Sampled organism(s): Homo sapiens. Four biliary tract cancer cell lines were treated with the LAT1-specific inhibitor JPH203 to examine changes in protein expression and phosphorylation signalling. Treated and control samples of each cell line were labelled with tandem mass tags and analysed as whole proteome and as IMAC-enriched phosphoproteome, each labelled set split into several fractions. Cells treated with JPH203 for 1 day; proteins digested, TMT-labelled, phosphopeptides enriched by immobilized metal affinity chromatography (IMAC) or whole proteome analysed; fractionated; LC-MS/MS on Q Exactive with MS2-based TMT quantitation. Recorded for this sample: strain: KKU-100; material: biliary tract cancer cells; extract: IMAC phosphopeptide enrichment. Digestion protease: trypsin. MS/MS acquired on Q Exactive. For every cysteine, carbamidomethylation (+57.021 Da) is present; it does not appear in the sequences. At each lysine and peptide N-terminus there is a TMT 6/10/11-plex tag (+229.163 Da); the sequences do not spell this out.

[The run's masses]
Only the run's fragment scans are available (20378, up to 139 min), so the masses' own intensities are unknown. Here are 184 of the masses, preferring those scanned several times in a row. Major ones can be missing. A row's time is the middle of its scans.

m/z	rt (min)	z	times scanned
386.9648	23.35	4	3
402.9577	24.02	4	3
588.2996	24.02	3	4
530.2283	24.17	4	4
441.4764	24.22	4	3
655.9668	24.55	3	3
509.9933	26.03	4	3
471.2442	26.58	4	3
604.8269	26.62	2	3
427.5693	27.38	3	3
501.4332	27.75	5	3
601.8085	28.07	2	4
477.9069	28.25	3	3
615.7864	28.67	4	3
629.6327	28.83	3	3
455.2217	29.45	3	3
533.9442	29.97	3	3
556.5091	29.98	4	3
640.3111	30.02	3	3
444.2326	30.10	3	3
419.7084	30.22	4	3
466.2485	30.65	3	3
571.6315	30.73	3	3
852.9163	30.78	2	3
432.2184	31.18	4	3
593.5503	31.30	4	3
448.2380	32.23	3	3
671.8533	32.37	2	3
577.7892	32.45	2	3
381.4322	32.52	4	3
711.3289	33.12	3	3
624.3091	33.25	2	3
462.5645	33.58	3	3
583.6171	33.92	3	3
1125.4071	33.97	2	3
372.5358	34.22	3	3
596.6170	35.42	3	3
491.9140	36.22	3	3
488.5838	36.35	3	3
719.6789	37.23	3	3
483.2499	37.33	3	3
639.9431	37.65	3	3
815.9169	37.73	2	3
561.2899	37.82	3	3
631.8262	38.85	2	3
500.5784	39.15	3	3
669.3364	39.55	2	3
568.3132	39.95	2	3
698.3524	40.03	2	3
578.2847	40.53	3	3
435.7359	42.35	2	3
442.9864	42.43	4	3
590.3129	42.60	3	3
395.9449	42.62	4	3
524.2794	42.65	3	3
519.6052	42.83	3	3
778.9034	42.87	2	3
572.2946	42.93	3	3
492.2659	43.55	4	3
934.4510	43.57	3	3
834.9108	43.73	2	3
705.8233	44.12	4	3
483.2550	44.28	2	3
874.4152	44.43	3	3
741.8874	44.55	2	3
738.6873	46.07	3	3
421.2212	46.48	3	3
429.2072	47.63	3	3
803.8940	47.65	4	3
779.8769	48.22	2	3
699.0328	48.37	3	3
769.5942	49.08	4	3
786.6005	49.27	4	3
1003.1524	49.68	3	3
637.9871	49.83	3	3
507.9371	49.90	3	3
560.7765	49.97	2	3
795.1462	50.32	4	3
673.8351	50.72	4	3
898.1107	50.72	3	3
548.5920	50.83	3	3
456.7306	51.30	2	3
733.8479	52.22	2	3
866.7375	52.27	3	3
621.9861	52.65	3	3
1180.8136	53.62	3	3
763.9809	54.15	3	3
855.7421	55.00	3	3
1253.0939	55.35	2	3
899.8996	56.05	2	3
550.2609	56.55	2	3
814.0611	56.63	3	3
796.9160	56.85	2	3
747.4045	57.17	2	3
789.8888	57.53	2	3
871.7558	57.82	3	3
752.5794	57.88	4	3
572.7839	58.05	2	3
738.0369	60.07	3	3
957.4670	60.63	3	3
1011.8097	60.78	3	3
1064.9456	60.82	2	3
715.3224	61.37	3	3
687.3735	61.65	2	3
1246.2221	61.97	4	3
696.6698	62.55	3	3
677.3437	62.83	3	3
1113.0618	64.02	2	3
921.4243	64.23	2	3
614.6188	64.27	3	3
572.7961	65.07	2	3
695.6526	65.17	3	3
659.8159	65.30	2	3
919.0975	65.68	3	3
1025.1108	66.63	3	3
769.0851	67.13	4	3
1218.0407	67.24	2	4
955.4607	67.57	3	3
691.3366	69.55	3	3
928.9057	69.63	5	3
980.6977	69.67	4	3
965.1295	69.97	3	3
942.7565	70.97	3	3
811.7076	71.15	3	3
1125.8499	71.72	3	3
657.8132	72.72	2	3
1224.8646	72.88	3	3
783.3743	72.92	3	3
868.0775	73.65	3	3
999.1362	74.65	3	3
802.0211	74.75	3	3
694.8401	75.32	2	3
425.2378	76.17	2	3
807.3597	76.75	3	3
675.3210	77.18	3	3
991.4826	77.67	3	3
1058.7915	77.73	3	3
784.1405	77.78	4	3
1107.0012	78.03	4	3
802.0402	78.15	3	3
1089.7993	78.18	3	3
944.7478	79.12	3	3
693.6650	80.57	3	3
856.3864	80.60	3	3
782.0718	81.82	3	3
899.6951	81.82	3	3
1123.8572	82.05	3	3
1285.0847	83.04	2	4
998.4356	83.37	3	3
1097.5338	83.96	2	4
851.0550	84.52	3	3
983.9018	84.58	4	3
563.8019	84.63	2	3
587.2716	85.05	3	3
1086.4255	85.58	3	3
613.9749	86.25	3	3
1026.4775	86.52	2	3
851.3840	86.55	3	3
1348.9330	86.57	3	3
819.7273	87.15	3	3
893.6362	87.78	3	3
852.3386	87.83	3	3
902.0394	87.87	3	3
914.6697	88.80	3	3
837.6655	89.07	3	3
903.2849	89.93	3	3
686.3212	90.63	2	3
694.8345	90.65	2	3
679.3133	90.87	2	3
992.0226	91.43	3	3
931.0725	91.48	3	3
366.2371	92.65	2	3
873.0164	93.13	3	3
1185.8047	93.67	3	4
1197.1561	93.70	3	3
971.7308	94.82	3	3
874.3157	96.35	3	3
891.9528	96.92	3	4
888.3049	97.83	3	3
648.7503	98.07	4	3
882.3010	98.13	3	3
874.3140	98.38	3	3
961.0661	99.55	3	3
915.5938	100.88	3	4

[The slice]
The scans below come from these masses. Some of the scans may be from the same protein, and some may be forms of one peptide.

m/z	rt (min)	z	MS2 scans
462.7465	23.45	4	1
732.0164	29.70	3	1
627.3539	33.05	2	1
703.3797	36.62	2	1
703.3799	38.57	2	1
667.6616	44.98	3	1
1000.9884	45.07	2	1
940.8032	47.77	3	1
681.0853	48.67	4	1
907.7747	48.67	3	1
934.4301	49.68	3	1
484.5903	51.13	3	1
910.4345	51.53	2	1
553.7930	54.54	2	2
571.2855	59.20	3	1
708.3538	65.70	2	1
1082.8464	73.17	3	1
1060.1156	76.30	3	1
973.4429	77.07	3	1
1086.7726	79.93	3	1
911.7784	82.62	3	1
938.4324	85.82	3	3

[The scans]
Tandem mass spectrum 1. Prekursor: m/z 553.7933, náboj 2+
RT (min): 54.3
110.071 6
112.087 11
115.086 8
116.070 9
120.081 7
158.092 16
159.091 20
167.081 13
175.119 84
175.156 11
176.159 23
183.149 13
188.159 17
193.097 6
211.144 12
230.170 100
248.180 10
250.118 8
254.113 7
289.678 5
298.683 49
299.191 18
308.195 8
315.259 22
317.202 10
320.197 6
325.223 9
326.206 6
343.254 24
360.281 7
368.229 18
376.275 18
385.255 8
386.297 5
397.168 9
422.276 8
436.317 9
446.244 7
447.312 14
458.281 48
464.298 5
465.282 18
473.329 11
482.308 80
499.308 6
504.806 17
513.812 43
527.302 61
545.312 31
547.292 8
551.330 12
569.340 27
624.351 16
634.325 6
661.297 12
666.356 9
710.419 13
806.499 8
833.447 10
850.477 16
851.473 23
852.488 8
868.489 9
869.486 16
First choice: IDS[Phospho]PPIR
Confidence in the match: 0.99
Identified fragments: 230.170 [cleaved tag] | 175.119 [y1] | 482.308 [y4] | 527.302 [b3-H3PO4] | 458.281 [b2] | 343.254 [b1] | 315.259 [a1] | 465.282 [y4-NH3] | 368.229 [y3-NH3] | 504.806 [prec-H3PO4 2+] | 624.351 [b4-H3PO4] | 158.092 [y1-NH3] | 551.330 [y5-H3PO4] | 112.087 [R-NH3 immonium] | 666.356 [y6-H3PO4] | 308.195 [internal PPI] | 385.255 [y3] | 464.298 [y4-H2O]

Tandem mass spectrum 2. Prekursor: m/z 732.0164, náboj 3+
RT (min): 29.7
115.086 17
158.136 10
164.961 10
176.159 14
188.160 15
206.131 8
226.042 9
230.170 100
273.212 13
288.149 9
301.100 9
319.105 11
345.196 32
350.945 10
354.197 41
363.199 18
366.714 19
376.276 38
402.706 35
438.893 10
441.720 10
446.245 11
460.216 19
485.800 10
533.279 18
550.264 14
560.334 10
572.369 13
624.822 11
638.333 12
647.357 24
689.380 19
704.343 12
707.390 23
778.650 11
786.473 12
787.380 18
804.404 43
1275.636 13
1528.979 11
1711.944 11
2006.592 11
First choice: DTSRN[Deamidated]CS[Phospho]ASTSQGRK
Confidence in the match: 0.65
Identified fragments: 230.170 [cleaved tag] | 804.404 [b5] | 376.276 [y1] | 402.706 [b5 2+] | 345.196 [b1] | 460.216 [internal TSRN[Deamidated]] | 689.380 [b4] | 787.380 [b5-NH3] | 533.279 [b3] | 572.369 [y3-NH3] | 704.343 [y11-H3PO4 2+] | 786.473 [y5-H2O] | 446.245 [b2]

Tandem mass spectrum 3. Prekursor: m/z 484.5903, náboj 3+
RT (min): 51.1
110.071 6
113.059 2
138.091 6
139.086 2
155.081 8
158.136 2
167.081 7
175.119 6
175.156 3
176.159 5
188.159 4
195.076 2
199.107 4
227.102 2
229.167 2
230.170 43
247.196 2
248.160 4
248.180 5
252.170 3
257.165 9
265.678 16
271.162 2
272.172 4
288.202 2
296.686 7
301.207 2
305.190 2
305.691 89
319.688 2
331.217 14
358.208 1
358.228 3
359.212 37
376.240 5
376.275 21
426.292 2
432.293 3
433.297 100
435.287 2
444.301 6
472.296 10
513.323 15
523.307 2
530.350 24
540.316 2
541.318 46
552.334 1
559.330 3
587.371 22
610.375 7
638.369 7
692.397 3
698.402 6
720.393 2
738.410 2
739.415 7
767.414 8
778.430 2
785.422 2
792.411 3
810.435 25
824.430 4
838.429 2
First choice: ELS[Phospho]PEGPGK
Confidence in the match: 0.99
Identified fragments: 433.297 [y2] | 541.318 [b3-H3PO4] | 230.170 [cleaved tag] | 359.212 [b1] | 530.350 [y3] | 587.371 [y4] | 376.275 [y1] | 265.678 [y3 2+] | 513.323 [y3-NH3] | 331.217 [a1] | 472.296 [b2] | 257.165 [y3-NH3 2+] | 767.414 [b5-H3PO4] | 155.081 [internal GP] | 638.369 [b4-H3PO4] | 698.402 [y5-H2O] | 444.301 [a2] | 824.430 [b6-H3PO4] | 199.107 [internal PE-CO] | 227.102 [internal PE]

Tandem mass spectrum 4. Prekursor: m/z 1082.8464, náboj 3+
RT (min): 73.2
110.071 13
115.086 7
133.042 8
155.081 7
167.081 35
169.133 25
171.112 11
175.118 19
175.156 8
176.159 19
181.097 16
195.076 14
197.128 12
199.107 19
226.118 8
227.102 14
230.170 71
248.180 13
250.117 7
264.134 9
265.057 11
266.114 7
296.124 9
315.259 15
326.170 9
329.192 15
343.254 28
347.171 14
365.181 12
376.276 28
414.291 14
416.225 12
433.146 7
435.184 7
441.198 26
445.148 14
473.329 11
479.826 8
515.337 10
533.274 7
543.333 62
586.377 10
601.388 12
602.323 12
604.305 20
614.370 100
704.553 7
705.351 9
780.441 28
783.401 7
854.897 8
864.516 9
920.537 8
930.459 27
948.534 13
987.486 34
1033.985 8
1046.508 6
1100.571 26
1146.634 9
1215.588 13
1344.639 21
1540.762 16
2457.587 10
First choice: LAEAPS[Phospho]PAPTPSPT[Phospho]PVEDLGPQTSTSPGR
Confidence in the match: 0.50
Could also be: LAEAPS[Phospho]PAPTPS[Phospho]PTPVEDLGPQTSTSPGR, 0.45
Localization is not certain.
Identified fragments for the leading candidate: 614.370 [b4] | 230.170 [cleaved tag] | 543.333 [b3] | 987.486 [y10] | 343.254 [b1] | 780.441 [b6-H3PO4] | 930.459 [y9] | 441.198 [internal PVED] | 1100.571 [y11] | 169.133 [internal PV-CO] | 1344.639 [y13] | 604.305 [y6] | 175.118 [y1] | 199.107 [internal PT] | 1540.762 [y15] | 181.097 [internal PT-H2O] | 329.192 [y3] | 315.259 [a1] | 414.291 [b2] | 1215.588 [y12] | 948.534 [b8-H3PO4] | 416.225 [y4] | 197.128 [internal PV] | 265.057 [internal PS[Phospho]] | 171.112 [internal LG] | 586.377 [a4] | 515.337 [a3] | 326.170 [internal PVE] | 1146.634 [b10-H3PO4] | 705.351 [y7] | 226.118 [internal PQ] | 155.081 [internal GP] | 433.146 [internal APS[Phospho]P] | 1046.508 [b8]

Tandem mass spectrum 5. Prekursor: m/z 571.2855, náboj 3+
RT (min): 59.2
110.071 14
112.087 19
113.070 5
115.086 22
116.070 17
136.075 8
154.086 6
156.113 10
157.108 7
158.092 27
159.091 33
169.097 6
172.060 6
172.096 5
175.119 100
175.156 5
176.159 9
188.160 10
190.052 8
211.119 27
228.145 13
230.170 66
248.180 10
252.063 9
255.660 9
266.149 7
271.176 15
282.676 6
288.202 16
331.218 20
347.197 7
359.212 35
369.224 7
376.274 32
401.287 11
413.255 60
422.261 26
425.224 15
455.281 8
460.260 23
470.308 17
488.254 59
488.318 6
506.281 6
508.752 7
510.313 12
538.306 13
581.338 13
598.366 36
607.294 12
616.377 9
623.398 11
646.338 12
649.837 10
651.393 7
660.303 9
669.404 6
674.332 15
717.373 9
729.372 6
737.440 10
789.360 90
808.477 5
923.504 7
First choice: EEWDARQS[Phospho]IIR
Confidence in the match: 0.99
Identified fragments: 175.119 [y1] | 789.360 [b4] | 230.170 [cleaved tag] | 413.255 [y7-H3PO4 2+] | 488.254 [b2] | 598.366 [y5-H3PO4] | 359.212 [b1] | 159.091 [W immonium] | 158.092 [y1-NH3] | 460.260 [a2] | 331.218 [a1] | 112.087 [R-NH3 immonium] | 470.308 [y4-H3PO4] | 288.202 [y2] | 271.176 [y2-NH3] | 674.332 [b3] | 228.145 [internal AR] | 607.294 [b8-H3PO4 2+] | 646.338 [a3] | 401.287 [y3] | 508.752 [b6 2+] | 157.108 [y1-H2O]

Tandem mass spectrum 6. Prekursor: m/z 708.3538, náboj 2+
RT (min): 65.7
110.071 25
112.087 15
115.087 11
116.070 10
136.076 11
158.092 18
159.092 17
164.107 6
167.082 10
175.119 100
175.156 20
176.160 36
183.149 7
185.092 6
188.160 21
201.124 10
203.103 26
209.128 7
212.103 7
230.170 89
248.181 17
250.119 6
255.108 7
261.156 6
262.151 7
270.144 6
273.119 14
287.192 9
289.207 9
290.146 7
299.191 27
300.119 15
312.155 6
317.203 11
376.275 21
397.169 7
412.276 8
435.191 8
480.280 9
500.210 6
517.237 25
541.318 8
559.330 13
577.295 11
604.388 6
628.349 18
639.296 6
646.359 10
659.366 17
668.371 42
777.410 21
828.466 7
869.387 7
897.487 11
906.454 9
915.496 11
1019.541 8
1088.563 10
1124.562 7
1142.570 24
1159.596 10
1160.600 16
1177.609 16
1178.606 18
First choice: S[Phospho]LESISSIDR
Confidence in the match: 0.99
Identified fragments: 175.119 [y1] | 230.170 [cleaved tag] | 777.410 [y7] | 158.092 [y1-NH3] | 628.349 [b4-H3PO4] | 659.366 [prec-H3PO4 2+] | 112.087 [R-NH3 immonium] | 273.119 [y2-NH3] | 915.496 [b7-H3PO4] | 577.295 [y5] | 906.454 [y8] | 541.318 [b3-H3PO4] | 1019.541 [y9] | 412.276 [b2-H3PO4] | 397.169 [b1] | 828.466 [b6-H3PO4] | 290.146 [y2] | 639.296 [b3]

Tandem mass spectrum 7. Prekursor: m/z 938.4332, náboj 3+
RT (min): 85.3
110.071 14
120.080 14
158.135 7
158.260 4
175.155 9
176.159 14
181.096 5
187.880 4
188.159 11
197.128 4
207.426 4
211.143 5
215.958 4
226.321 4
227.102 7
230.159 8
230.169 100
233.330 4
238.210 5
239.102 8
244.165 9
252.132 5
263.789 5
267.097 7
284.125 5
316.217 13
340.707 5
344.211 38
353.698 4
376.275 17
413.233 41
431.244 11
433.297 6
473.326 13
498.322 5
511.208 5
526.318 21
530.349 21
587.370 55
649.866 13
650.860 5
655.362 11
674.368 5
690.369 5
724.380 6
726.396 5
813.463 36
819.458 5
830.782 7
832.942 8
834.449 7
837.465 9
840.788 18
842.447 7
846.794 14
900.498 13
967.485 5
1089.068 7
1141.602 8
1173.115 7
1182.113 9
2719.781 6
First choice: NS[Phospho]LES[Phospho]IS[Phospho]SIDRELSPEGPGK
Confidence in the match: 0.40
Could also be: NS[Phospho]LES[Phospho]ISS[Phospho]IDRELSPEGPGK, 0.35; NS[Phospho]LESIS[Phospho]S[Phospho]IDRELSPEGPGK, 0.20
Localization is not certain.
Identified fragments for the leading candidate: 230.169 [cleaved tag] | 587.370 [y4] | 413.233 [b2-H3PO4] | 344.211 [b1] | 813.463 [y6] | 526.318 [b3-H3PO4] | 530.349 [y3] | 376.275 [y1] | 900.498 [y7] | 649.866 [y10 2+] | 316.217 [a1] | 655.362 [b4-H3PO4] | 433.297 [y2] | 511.208 [b2] | 284.125 [internal PEG]

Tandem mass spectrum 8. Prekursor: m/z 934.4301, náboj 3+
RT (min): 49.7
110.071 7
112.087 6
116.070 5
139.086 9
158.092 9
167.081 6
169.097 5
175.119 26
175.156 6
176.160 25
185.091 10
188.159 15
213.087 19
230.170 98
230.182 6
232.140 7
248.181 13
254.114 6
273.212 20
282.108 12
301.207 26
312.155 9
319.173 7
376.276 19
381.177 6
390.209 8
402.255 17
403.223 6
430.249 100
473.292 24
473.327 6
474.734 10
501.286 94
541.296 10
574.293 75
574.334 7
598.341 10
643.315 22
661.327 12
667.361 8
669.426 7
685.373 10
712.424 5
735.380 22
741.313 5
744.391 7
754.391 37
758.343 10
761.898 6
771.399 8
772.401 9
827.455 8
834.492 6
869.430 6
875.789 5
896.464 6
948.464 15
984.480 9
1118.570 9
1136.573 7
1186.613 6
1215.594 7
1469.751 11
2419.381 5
First choice: AEAPSS[Phospho]PDVAPAGKEDS[Phospho]PSASGR
Confidence in the match: 0.98
Identified fragments: 430.249 [b2] | 230.170 [cleaved tag] | 501.286 [b3] | 574.293 [y6] | 754.391 [b6-H3PO4] | 175.119 [y1] | 301.207 [b1] | 473.292 [a3] | 643.315 [y7-H3PO4] | 735.380 [y13-H3PO4 2+] | 273.212 [a1] | 213.087 [internal PD] | 402.255 [a2] | 1469.751 [y13-H3PO4] | 598.341 [b4] | 185.091 [internal PS] | 758.343 [y8-H3PO4] | 685.373 [b5] | 312.155 [internal PDV] | 158.092 [y1-NH3] | 667.361 [b5-H2O] | 390.209 [y4] | 1136.573 [b10-H3PO4] | 319.173 [y3] | 232.140 [y2] | 167.081 [internal PS-H2O] | 112.087 [R-NH3 immonium] | 712.424 [internal PAGKE] | 169.097 [internal AP]

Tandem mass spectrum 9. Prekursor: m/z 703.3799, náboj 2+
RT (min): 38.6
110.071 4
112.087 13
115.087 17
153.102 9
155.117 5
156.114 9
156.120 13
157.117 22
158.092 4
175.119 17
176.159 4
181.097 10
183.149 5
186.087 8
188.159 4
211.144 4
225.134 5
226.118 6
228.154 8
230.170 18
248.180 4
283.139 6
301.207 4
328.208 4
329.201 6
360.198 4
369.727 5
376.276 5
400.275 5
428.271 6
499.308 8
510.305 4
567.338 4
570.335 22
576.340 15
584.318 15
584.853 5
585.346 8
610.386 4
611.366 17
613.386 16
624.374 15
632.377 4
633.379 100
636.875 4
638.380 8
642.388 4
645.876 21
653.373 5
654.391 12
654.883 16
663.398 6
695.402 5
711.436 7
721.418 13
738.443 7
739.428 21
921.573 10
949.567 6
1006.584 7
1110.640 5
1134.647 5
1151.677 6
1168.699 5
First choice: TPART[Phospho]AGAPVR
Confidence in the match: 0.98
Identified fragments: 570.335 [y6] | 230.170 [cleaved tag] | 175.119 [y1] | 112.087 [R-NH3 immonium] | 654.391 [prec-H3PO4 2+] | 638.380 [b4-NH3] | 499.308 [b3] | 738.443 [b5-H3PO4] | 428.271 [b2] | 400.275 [a2] | 653.373 [y7-H3PO4] | 369.727 [b5-H3PO4 2+] | 158.092 [y1-NH3] | 567.338 [b10-H3PO4 2+]

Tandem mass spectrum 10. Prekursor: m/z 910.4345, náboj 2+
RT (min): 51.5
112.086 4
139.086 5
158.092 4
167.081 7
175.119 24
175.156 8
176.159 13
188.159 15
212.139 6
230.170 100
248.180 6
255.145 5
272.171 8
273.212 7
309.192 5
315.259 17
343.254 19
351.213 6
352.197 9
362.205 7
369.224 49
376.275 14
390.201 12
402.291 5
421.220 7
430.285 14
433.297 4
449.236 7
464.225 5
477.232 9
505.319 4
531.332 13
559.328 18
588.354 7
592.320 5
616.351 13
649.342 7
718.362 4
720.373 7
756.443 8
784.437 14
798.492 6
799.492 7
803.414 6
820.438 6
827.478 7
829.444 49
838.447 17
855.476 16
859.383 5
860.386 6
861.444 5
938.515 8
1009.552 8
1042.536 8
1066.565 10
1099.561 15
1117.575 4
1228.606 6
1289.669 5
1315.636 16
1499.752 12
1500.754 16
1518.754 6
First choice: LSEGPAAM[Oxidation]AGPGS[Phospho]PPR
Confidence in the match: 0.99
Identified fragments: 230.170 [cleaved tag] | 369.224 [y3] | 175.119 [y1] | 343.254 [b1] | 559.328 [b3] | 315.259 [a1] | 855.476 [b7] | 784.437 [b6] | 430.285 [b2] | 616.351 [b4] | 531.332 [a3] | 1066.565 [b10-CH4SO] | 352.197 [y3-NH3] | 756.443 [a6] | 1009.552 [b9-CH4SO] | 938.515 [b8-CH4SO] | 272.171 [y2] | 588.354 [a4] | 649.342 [y7-H3PO4] | 720.373 [y8-H3PO4] | 827.478 [a7] | 351.213 [y3-H2O] | 255.145 [y2-NH3] | 592.320 [y6-H3PO4] | 402.291 [a2] | 861.444 [prec-H3PO4 2+] | 158.092 [y1-NH3] | 112.086 [R-NH3 immonium]

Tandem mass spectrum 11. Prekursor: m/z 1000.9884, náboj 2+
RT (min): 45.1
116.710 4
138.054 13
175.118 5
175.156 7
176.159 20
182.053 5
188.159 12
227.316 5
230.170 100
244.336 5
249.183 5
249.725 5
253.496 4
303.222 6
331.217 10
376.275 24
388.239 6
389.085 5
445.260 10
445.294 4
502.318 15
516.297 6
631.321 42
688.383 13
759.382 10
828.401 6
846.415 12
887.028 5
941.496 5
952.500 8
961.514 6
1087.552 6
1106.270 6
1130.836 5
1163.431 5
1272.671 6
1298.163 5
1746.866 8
First choice: TGGADQSLQQGEGS[Phospho]K
Confidence in the match: 0.99
Identified fragments: 230.170 [cleaved tag] | 631.321 [b5] | 376.275 [y1] | 502.318 [y3-H3PO4] | 688.383 [y5-H3PO4] | 846.415 [b7] | 331.217 [b1] | 445.260 [b3] | 759.382 [b6] | 828.401 [b7-H2O] | 1272.671 [y10-H3PO4] | 388.239 [b2] | 1087.552 [b9] | 303.222 [a1] | 516.297 [b4] | 941.496 [b8-H2O] | 445.294 [y2-H3PO4]

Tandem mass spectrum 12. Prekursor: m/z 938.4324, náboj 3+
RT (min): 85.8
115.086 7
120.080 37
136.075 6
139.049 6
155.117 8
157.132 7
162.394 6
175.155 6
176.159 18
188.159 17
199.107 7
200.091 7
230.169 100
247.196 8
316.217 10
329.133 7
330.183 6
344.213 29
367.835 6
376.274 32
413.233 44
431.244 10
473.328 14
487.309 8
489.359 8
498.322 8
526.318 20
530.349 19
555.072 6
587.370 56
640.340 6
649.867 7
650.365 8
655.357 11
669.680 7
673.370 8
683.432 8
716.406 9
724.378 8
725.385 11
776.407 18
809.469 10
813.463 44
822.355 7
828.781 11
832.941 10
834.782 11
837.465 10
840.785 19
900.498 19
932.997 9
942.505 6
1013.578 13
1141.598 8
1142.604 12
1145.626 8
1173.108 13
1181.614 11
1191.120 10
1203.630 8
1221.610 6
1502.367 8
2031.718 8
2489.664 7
First choice: NS[Phospho]LES[Phospho]IS[Phospho]SIDRELSPEGPGK
Confidence in the match: 0.45
Could also be: NS[Phospho]LES[Phospho]ISS[Phospho]IDRELSPEGPGK, 0.35; NSLES[Phospho]IS[Phospho]S[Phospho]IDRELSPEGPGK, 0.10; NS[Phospho]LESIS[Phospho]S[Phospho]IDRELSPEGPGK, 0.10
Localization is not certain.
Identified fragments for the leading candidate: 230.169 [cleaved tag] | 587.370 [y4] | 413.233 [b2-H3PO4] | 813.463 [y6] | 376.274 [y1] | 344.213 [b1] | 526.318 [b3-H3PO4] | 530.349 [y3] | 900.498 [y7] | 1013.578 [y8] | 655.357 [b4-H3PO4] | 316.217 [a1] | 716.406 [y5] | 650.365 [y10 2+ iso1] | 649.867 [y10 2+] | 822.355 [b5-H3PO4]

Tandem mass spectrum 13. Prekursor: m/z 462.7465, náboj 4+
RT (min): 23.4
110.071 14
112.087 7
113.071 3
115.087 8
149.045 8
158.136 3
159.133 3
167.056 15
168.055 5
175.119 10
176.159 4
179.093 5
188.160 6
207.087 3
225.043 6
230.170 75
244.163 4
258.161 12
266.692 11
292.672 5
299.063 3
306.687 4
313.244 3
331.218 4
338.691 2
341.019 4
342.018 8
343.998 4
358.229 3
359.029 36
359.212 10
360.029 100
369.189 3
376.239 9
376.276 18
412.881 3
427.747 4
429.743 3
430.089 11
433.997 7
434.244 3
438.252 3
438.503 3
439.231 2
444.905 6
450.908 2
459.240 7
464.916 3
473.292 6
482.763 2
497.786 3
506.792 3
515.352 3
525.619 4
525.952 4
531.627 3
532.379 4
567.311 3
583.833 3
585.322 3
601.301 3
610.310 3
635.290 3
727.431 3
First choice: ERS[Phospho]HERPDRK
Confidence in the match: 0.99
Identified fragments: 230.170 [cleaved tag] | 376.276 [y1] | 110.071 [H immonium] | 258.161 [b2 2+] | 266.692 [y2 2+] | 359.212 [b1] | 112.087 [R-NH3 immonium] | 292.672 [b3-H3PO4 2+] | 532.379 [y2] | 331.218 [a1] | 438.503 [prec-H3PO4 4+ iso1] | 438.252 [prec-H3PO4 4+] | 506.792 [y6-NH3 2+] | 727.431 [y4-NH3] | 515.352 [y2-NH3] | 583.833 [y7 2+]

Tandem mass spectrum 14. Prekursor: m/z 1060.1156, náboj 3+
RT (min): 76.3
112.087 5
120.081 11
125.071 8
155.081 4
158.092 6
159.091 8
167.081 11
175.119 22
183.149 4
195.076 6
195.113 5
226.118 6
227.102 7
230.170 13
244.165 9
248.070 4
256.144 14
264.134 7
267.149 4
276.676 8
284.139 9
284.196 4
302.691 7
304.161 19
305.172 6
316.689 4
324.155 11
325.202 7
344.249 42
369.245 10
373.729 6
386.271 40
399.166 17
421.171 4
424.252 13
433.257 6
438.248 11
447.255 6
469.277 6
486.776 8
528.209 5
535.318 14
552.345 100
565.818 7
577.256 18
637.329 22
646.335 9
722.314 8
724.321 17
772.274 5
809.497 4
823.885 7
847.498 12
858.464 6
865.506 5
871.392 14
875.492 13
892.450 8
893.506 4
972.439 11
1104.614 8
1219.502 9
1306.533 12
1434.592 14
First choice: RPS[Phospho]PPEPWDEEDGASCSTFFGSEER
Confidence in the match: 0.99
Identified fragments: 552.345 [b3-H3PO4] | 386.271 [b1] | 175.119 [y1] | 637.329 [b9-H3PO4 2+] | 304.161 [y2] | 577.256 [y5] | 399.166 [internal PWD] | 724.321 [y6] | 1434.592 [y13] | 871.392 [y7] | 256.144 [internal PW-CO] | 230.170 [cleaved tag] | 875.492 [b6-H3PO4] | 1306.533 [y11] | 324.155 [internal PPE] | 120.081 [F immonium] | 438.248 [b6-H3PO4 2+] | 972.439 [y8] | 284.139 [internal PW] | 1219.502 [y10] | 486.776 [b7-H3PO4 2+] | 722.314 [internal PPEPWD] | 159.091 [W immonium] | 276.676 [b3-H3PO4 2+] | 823.885 [b12-H3PO4 2+] | 325.202 [b4-H3PO4 2+] | 227.102 [internal PE] | 373.729 [b5-H3PO4 2+] | 158.092 [y1-NH3] | 195.113 [internal PP] | 528.209 [internal EPWD] | 772.274 [internal PWDEED] | 112.087 [R-NH3 immonium] | 248.070 [internal SC] | 421.171 [internal FGSE]

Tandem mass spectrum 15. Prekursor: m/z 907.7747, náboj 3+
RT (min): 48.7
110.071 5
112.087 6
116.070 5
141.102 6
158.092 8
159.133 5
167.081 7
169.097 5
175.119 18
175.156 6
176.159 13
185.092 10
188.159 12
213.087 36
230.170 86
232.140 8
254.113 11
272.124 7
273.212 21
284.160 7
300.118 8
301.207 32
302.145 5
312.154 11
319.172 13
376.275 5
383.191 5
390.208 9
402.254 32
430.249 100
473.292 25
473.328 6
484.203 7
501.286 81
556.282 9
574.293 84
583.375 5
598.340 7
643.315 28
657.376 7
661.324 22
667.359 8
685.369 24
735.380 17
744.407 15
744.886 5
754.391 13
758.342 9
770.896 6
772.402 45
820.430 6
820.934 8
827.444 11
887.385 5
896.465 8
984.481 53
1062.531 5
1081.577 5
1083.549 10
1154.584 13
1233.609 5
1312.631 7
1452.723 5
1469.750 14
Compared with scan 8, the neutral mass is about 79.97 Da lighter. The peaks in common include that scan's b3, b4, b5, y1, y2, y3, y4 and y6.
First choice: AEAPSSPDVAPAGKEDS[Phospho]PSASGR
Confidence in the match: 0.99
Identified fragments: 430.249 [b2] | 230.170 [cleaved tag] | 574.293 [y6] | 501.286 [b3] | 984.481 [b8] | 772.402 [b6] | 213.087 [internal PD] | 402.254 [a2] | 301.207 [b1] | 643.315 [y7-H3PO4] | 473.292 [a3] | 685.369 [b5] | 273.212 [a1] | 175.119 [y1] | 735.380 [y13-H3PO4 2+] | 744.407 [a6] | 1469.750 [y13-H3PO4] | 754.391 [b6-H2O] | 1154.584 [b10] | 319.172 [y3] | 254.113 [internal PSS-H2O] | 827.444 [internal PAGKED] | 312.154 [internal PDV] | 185.092 [internal PS] | 1083.549 [b9] | 390.208 [y4] | 556.282 [y6-H2O] | 758.342 [y8-H3PO4] | 232.140 [y2] | 158.092 [y1-NH3] | 667.359 [b5-H2O] | 820.934 [y15-H3PO4 2+ iso1] | 300.118 [internal SPD] | 167.081 [internal PS-H2O] | 484.203 [internal PSSPD] | 272.124 [internal PSS] | 598.340 [b4] | 657.376 [a5] | 770.896 [y14-H3PO4 2+] | 112.087 [R-NH3 immonium] | 141.102 [internal AP-CO] | 820.430 [y15-H3PO4 2+] | 583.375 [internal PAGK] | 887.385 [y9-H3PO4] | 169.097 [internal AP] | 383.191 [internal PDVA] | 302.145 [y3-NH3]

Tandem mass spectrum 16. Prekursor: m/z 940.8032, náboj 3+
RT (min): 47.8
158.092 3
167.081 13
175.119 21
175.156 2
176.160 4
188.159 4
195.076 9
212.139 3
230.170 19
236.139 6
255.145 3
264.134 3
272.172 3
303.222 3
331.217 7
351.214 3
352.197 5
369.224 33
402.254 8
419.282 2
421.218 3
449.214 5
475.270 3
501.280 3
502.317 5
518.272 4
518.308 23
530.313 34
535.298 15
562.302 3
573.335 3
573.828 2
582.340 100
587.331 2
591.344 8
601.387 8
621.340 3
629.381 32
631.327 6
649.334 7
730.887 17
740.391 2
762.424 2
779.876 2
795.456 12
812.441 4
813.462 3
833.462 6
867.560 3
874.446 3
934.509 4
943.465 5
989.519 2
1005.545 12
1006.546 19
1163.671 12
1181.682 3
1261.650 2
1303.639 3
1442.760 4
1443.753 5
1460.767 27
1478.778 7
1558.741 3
First choice: TIQESSNLNEEDTGVTNRDLISR
Confidence in the match: 0.20
Could also be: TWVTGLRYLMAGISDEDS[Phospho]LARR selected as M+1, 0.20; T[Phospho]WVTGLRYLMAGISDEDSLARR selected as M+1, 0.05
Identified fragments for the leading candidate: 175.119 [y1] | 230.170 [cleaved tag] | 331.217 [b1] | 158.092 [y1-NH3] | 303.222 [a1] | 989.519 [b7]

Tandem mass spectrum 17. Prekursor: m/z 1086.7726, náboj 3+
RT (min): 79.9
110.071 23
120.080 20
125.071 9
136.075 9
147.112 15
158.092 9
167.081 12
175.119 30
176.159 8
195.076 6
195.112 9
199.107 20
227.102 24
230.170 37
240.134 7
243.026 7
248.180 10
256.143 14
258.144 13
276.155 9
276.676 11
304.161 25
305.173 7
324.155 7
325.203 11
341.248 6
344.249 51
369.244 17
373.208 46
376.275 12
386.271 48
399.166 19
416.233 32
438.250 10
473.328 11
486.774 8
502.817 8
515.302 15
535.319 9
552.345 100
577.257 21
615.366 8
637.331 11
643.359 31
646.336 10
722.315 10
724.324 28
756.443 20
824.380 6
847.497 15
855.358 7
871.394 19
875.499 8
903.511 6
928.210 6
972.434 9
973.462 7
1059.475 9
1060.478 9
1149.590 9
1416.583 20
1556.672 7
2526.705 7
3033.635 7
Against scan 14, this peptide measures about 79.97 Da heavier. Recurring here: scan 14's b1, y1, y2, y5, y6, y7 and y8.
First choice: RPS[Phospho]PPEPWDEEDGAS[Phospho]CSTFFGSEER
Confidence in the match: 0.95
Identified fragments: 552.345 [b3-H3PO4] | 386.271 [b1] | 230.170 [cleaved tag] | 175.119 [y1] | 724.324 [y6] | 304.161 [y2] | 577.257 [y5] | 120.080 [F immonium] | 1416.583 [y13-H3PO4] | 399.166 [internal PWD] | 871.394 [y7] | 637.331 [b9-H3PO4 2+] | 325.203 [b4-H3PO4 2+] | 276.676 [b3-H3PO4 2+] | 722.315 [internal PPEPWD] | 438.250 [b6-H3PO4 2+] | 972.434 [y8] | 1060.478 [y9 iso1] | 1059.475 [y9] | 158.092 [y1-NH3] | 486.774 [b7-H3PO4 2+] | 875.499 [b6-H3PO4] | 973.462 [b6] | 324.155 [internal PPE]

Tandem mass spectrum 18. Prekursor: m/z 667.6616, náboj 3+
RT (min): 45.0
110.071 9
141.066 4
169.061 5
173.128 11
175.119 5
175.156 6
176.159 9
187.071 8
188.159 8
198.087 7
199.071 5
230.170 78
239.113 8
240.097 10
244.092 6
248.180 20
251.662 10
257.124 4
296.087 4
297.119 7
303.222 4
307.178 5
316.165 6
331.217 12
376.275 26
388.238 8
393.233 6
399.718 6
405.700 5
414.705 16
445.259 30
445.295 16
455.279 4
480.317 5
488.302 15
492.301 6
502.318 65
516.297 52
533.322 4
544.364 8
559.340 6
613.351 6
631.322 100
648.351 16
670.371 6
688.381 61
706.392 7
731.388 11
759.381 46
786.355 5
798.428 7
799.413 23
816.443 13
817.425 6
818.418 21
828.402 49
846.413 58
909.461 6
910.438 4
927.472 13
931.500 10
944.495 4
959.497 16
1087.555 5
The same neutral mass as scan 11, at another charge and at about the same time. Shared peaks include that scan's b2, b3, b4, b5, b6, b7, b9 and y1.
First choice: TGGADQSLQQGEGS[Phospho]K
Confidence in the match: 0.99
Identified fragments: 631.322 [b5] | 230.170 [cleaved tag] | 502.318 [y3-H3PO4] | 688.381 [y5-H3PO4] | 846.413 [b7] | 516.297 [b4] | 828.402 [b7-H2O] | 759.381 [b6] | 445.259 [b3] | 376.275 [y1] | 818.418 [a7] | 959.497 [b8] | 445.295 [y2-H3PO4] | 488.302 [a4] | 816.443 [y6-H3PO4] | 331.217 [b1] | 731.388 [a6] | 931.500 [a8] | 251.662 [y3-H3PO4 2+] | 388.238 [b2] | 187.071 [internal AD] | 244.092 [internal DQ] | 1087.555 [b9] | 786.355 [y5] | 257.124 [internal QQ] | 944.495 [y7-H3PO4] | 303.222 [a1]

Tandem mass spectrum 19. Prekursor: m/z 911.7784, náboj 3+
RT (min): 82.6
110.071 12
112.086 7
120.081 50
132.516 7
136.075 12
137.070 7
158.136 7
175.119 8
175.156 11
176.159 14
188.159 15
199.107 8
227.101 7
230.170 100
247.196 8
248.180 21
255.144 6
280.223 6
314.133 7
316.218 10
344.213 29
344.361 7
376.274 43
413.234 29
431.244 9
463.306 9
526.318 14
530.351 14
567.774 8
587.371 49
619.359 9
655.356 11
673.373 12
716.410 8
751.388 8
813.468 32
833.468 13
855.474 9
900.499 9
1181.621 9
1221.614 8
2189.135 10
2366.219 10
First choice: NSLES[Phospho]ISS[Phospho]IDRELSPEGPGK
Confidence in the match: 0.45
Could also be: NSLES[Phospho]IS[Phospho]SIDRELSPEGPGK, 0.35; NSLESIS[Phospho]S[Phospho]IDRELSPEGPGK, 0.10; NSLES[Phospho]ISSIDRELS[Phospho]PEGPGK, 0.05
Localization is not certain.
Identified fragments for the leading candidate: 230.170 [cleaved tag] | 587.371 [y4] | 376.274 [y1] | 813.468 [y6] | 344.213 [b1] | 413.234 [b2-H2O] | 526.318 [b3-H2O] | 530.351 [y3] | 673.373 [b4] | 655.356 [b4-H2O] | 316.218 [a1] | 855.474 [b6-H3PO4] | 900.499 [y7] | 431.244 [b2] | 716.410 [y5] | 199.107 [internal PE-CO] | 227.101 [internal PE] | 112.086 [R-NH3 immonium] | 314.133 [internal SPE]

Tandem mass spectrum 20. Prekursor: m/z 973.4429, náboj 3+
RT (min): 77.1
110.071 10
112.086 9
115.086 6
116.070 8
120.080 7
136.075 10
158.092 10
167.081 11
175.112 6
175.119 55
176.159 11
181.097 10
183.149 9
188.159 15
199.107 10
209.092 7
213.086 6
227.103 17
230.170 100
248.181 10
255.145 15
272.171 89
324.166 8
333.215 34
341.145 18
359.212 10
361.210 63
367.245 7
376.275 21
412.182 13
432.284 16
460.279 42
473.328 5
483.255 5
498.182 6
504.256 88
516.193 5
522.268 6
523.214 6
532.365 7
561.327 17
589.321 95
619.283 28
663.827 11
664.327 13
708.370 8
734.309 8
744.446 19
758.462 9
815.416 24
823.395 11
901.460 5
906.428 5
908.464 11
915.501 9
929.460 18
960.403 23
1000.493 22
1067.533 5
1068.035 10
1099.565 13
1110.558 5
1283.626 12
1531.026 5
First choice: MVEPENAVTIT[Phospho]PLRPEDDYS[Phospho]PR
Confidence in the match: 0.80
Could also be: MVEPENAVT[Phospho]ITPLRPEDDYS[Phospho]PR, 0.15
Localization is not certain.
Identified fragments for the leading candidate: 230.170 [cleaved tag] | 589.321 [b3] | 272.171 [y2] | 504.256 [y4-H3PO4] | 361.210 [b1] | 175.119 [y1] | 460.279 [b2] | 333.215 [a1] | 619.283 [y5-H3PO4] | 815.416 [b5] | 960.403 [y8-H3PO4] | 1000.493 [b7] | 929.460 [b6] | 341.145 [internal PEN] | 227.103 [internal EP] | 561.327 [a3] | 432.284 [a2] | 255.145 [y2-NH3] | 412.182 [internal PENA] | 1099.565 [b8] | 664.327 [y11-H3PO4 2+ iso1] | 663.827 [y11-H3PO4 2+] | 158.092 [y1-NH3] | 136.075 [Y immonium] | 199.107 [internal EP-CO] | 112.086 [R-NH3 immonium] | 708.370 [internal PLRPED] | 734.309 [y6-H3PO4] | 367.245 [internal PLR] | 209.092 [internal EP-H2O] | 901.460 [a6]

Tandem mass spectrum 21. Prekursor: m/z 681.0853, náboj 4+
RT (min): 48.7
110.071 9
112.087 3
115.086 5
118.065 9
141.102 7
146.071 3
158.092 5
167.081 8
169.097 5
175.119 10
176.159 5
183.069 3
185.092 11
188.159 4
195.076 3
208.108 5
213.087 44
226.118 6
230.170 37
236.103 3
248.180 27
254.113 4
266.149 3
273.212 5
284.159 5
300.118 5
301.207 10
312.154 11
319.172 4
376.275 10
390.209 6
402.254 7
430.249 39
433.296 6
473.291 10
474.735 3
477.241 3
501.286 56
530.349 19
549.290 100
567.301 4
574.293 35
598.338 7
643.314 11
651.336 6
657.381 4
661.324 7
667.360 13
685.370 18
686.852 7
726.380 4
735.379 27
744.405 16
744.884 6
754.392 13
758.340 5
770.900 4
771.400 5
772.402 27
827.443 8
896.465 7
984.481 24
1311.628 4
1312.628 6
The same neutral mass as scan 15, at another charge and at about the same time. Recurring here: scan 15's b4, b5, b6, b8, y1, y3, y4 and y6.
First choice: AEAPSSPDVAPAGKEDS[Phospho]PSASGR
Confidence in the match: 0.99
Identified fragments: 501.286 [b3] | 213.087 [internal PD] | 430.249 [b2] | 230.170 [cleaved tag] | 574.293 [y6] | 735.379 [y13-H3PO4 2+] | 772.402 [b6] | 984.481 [b8] | 685.370 [b5] | 744.405 [a6] | 667.360 [b5-H2O] | 754.392 [b6-H2O] | 312.154 [internal PDV] | 185.092 [internal PS] | 643.314 [y7-H3PO4] | 473.291 [a3] | 175.119 [y1] | 301.207 [b1] | 827.443 [internal PAGKED] | 167.081 [internal PS-H2O] | 598.338 [b4] | 402.254 [a2] | 686.852 [y12-H3PO4 2+] | 141.102 [internal AP-CO] | 390.209 [y4] | 651.336 [y11-H3PO4 2+] | 226.118 [internal PAG] | 300.118 [internal SPD] | 758.340 [y8-H3PO4] | 273.212 [a1] | 158.092 [y1-NH3] | 169.097 [internal AP] | 771.400 [y14-H3PO4 2+ iso1] | 319.172 [y3] | 770.900 [y14-H3PO4 2+] | 112.087 [R-NH3 immonium] | 477.241 [y5]

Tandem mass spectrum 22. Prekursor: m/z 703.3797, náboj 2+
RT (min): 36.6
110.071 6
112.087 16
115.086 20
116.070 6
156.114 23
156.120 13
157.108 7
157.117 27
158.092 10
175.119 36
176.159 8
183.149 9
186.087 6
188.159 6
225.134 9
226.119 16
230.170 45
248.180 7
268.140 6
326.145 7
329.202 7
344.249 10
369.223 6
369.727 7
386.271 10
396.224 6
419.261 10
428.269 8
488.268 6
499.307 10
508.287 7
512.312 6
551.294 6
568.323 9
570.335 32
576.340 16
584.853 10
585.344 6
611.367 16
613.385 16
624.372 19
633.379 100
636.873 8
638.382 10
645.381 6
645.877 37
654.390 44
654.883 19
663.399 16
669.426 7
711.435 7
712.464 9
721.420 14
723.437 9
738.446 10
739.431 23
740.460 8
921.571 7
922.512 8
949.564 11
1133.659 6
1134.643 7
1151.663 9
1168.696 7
Same precursor as scan 9, but 2 min earlier. Shared peaks include scan 9's b2, b3, y1 and y6.
First choice: TPART[Phospho]AGAPVR
Confidence in the match: 0.90
Identified fragments: 230.170 [cleaved tag] | 654.390 [prec-H3PO4 2+] | 175.119 [y1] | 570.335 [y6] | 112.087 [R-NH3 immonium] | 499.307 [b3] | 638.382 [b4-NH3] | 738.446 [b5-H3PO4] | 158.092 [y1-NH3] | 428.269 [b2] | 369.727 [b5-H3PO4 2+] | 157.108 [y1-H2O] | 1133.659 [b10-H3PO4]

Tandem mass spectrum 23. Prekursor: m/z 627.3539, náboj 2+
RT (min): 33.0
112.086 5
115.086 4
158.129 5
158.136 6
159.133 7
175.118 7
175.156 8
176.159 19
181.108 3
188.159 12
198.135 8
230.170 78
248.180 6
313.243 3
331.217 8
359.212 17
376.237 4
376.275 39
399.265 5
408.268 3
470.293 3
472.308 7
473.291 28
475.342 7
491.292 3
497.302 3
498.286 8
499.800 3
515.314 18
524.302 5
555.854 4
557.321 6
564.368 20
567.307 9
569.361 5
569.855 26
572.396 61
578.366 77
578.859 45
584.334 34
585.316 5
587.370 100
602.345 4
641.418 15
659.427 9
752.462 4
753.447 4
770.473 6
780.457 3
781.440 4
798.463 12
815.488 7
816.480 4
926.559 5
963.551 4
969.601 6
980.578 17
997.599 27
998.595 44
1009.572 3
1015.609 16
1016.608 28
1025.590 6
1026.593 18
First choice: none found

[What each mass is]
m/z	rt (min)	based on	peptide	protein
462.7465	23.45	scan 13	ERS[Phospho]HERPDRK	PHRF1
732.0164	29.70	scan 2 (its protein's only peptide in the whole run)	DTSRN[Deamidated]CS[Phospho]ASTSQGRK (uncertain)	ARL6IP4 (or a close relative), if the peptide is right (rests on one peptide)
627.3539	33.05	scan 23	no label	-
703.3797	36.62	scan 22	TPART[Phospho]AGAPVR	PHRF1
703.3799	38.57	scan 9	TPART[Phospho]AGAPVR	PHRF1
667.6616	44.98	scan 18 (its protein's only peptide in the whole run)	TGGADQSLQQGEGS[Phospho]K	SRP19 (rests on one peptide)
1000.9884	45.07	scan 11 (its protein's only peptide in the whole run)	TGGADQSLQQGEGS[Phospho]K	SRP19 (rests on one peptide)
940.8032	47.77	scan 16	TIQESSNLNEEDTGVTNRDLISR (only a guess)	-
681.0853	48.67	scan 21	AEAPSSPDVAPAGKEDS[Phospho]PSASGR	PHRF1
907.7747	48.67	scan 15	AEAPSSPDVAPAGKEDS[Phospho]PSASGR	PHRF1
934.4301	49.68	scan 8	AEAPSS[Phospho]PDVAPAGKEDS[Phospho]PSASGR	PHRF1
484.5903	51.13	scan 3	ELS[Phospho]PEGPGK	SCRIB
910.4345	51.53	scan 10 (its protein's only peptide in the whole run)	LSEGPAAM[Oxidation]AGPGS[Phospho]PPR	RUSC2 (rests on one peptide)
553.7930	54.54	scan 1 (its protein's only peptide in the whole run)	IDS[Phospho]PPIR	SRGAP1 (rests on one peptide)
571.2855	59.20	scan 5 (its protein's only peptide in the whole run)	EEWDARQS[Phospho]IIR	ARL6IP4 (or a close relative) (rests on one peptide)
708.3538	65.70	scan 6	S[Phospho]LESISSIDR	SCRIB
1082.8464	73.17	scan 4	LAEAPS[Phospho]PAPTPSPT[Phospho]PVEDLGPQTSTSPGR (site uncertain)	SCRIB
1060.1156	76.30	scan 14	RPS[Phospho]PPEPWDEEDGASCSTFFGSEER	PHRF1
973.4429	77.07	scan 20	MVEPENAVTIT[Phospho]PLRPEDDYS[Phospho]PR (site uncertain)	SCRIB
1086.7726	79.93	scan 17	RPS[Phospho]PPEPWDEEDGAS[Phospho]CSTFFGSEER	PHRF1
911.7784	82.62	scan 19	NSLES[Phospho]ISS[Phospho]IDRELSPEGPGK (site uncertain)	SCRIB
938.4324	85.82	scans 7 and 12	NS[Phospho]LES[Phospho]IS[Phospho]SIDRELSPEGPGK (site uncertain)	SCRIB

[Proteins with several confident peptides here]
- Scans 3, 4, 6, 7, 12, 19 and 20: 5 peptides of Protein scribble homolog (SCRIB, Q14160). These scans cover residues 816-837, 1219-1238 and 1536-1564 of its 1655 residues.
- Scans 8, 9, 13, 14, 15, 17, 21 and 22: 4 peptides of PHD and RING finger domain-containing protein 1 (PHRF1, Q9P1Y6). These scans cover residues 591-601, 934-958, 1140-1149 and 1355-1377 of its 1649 residues.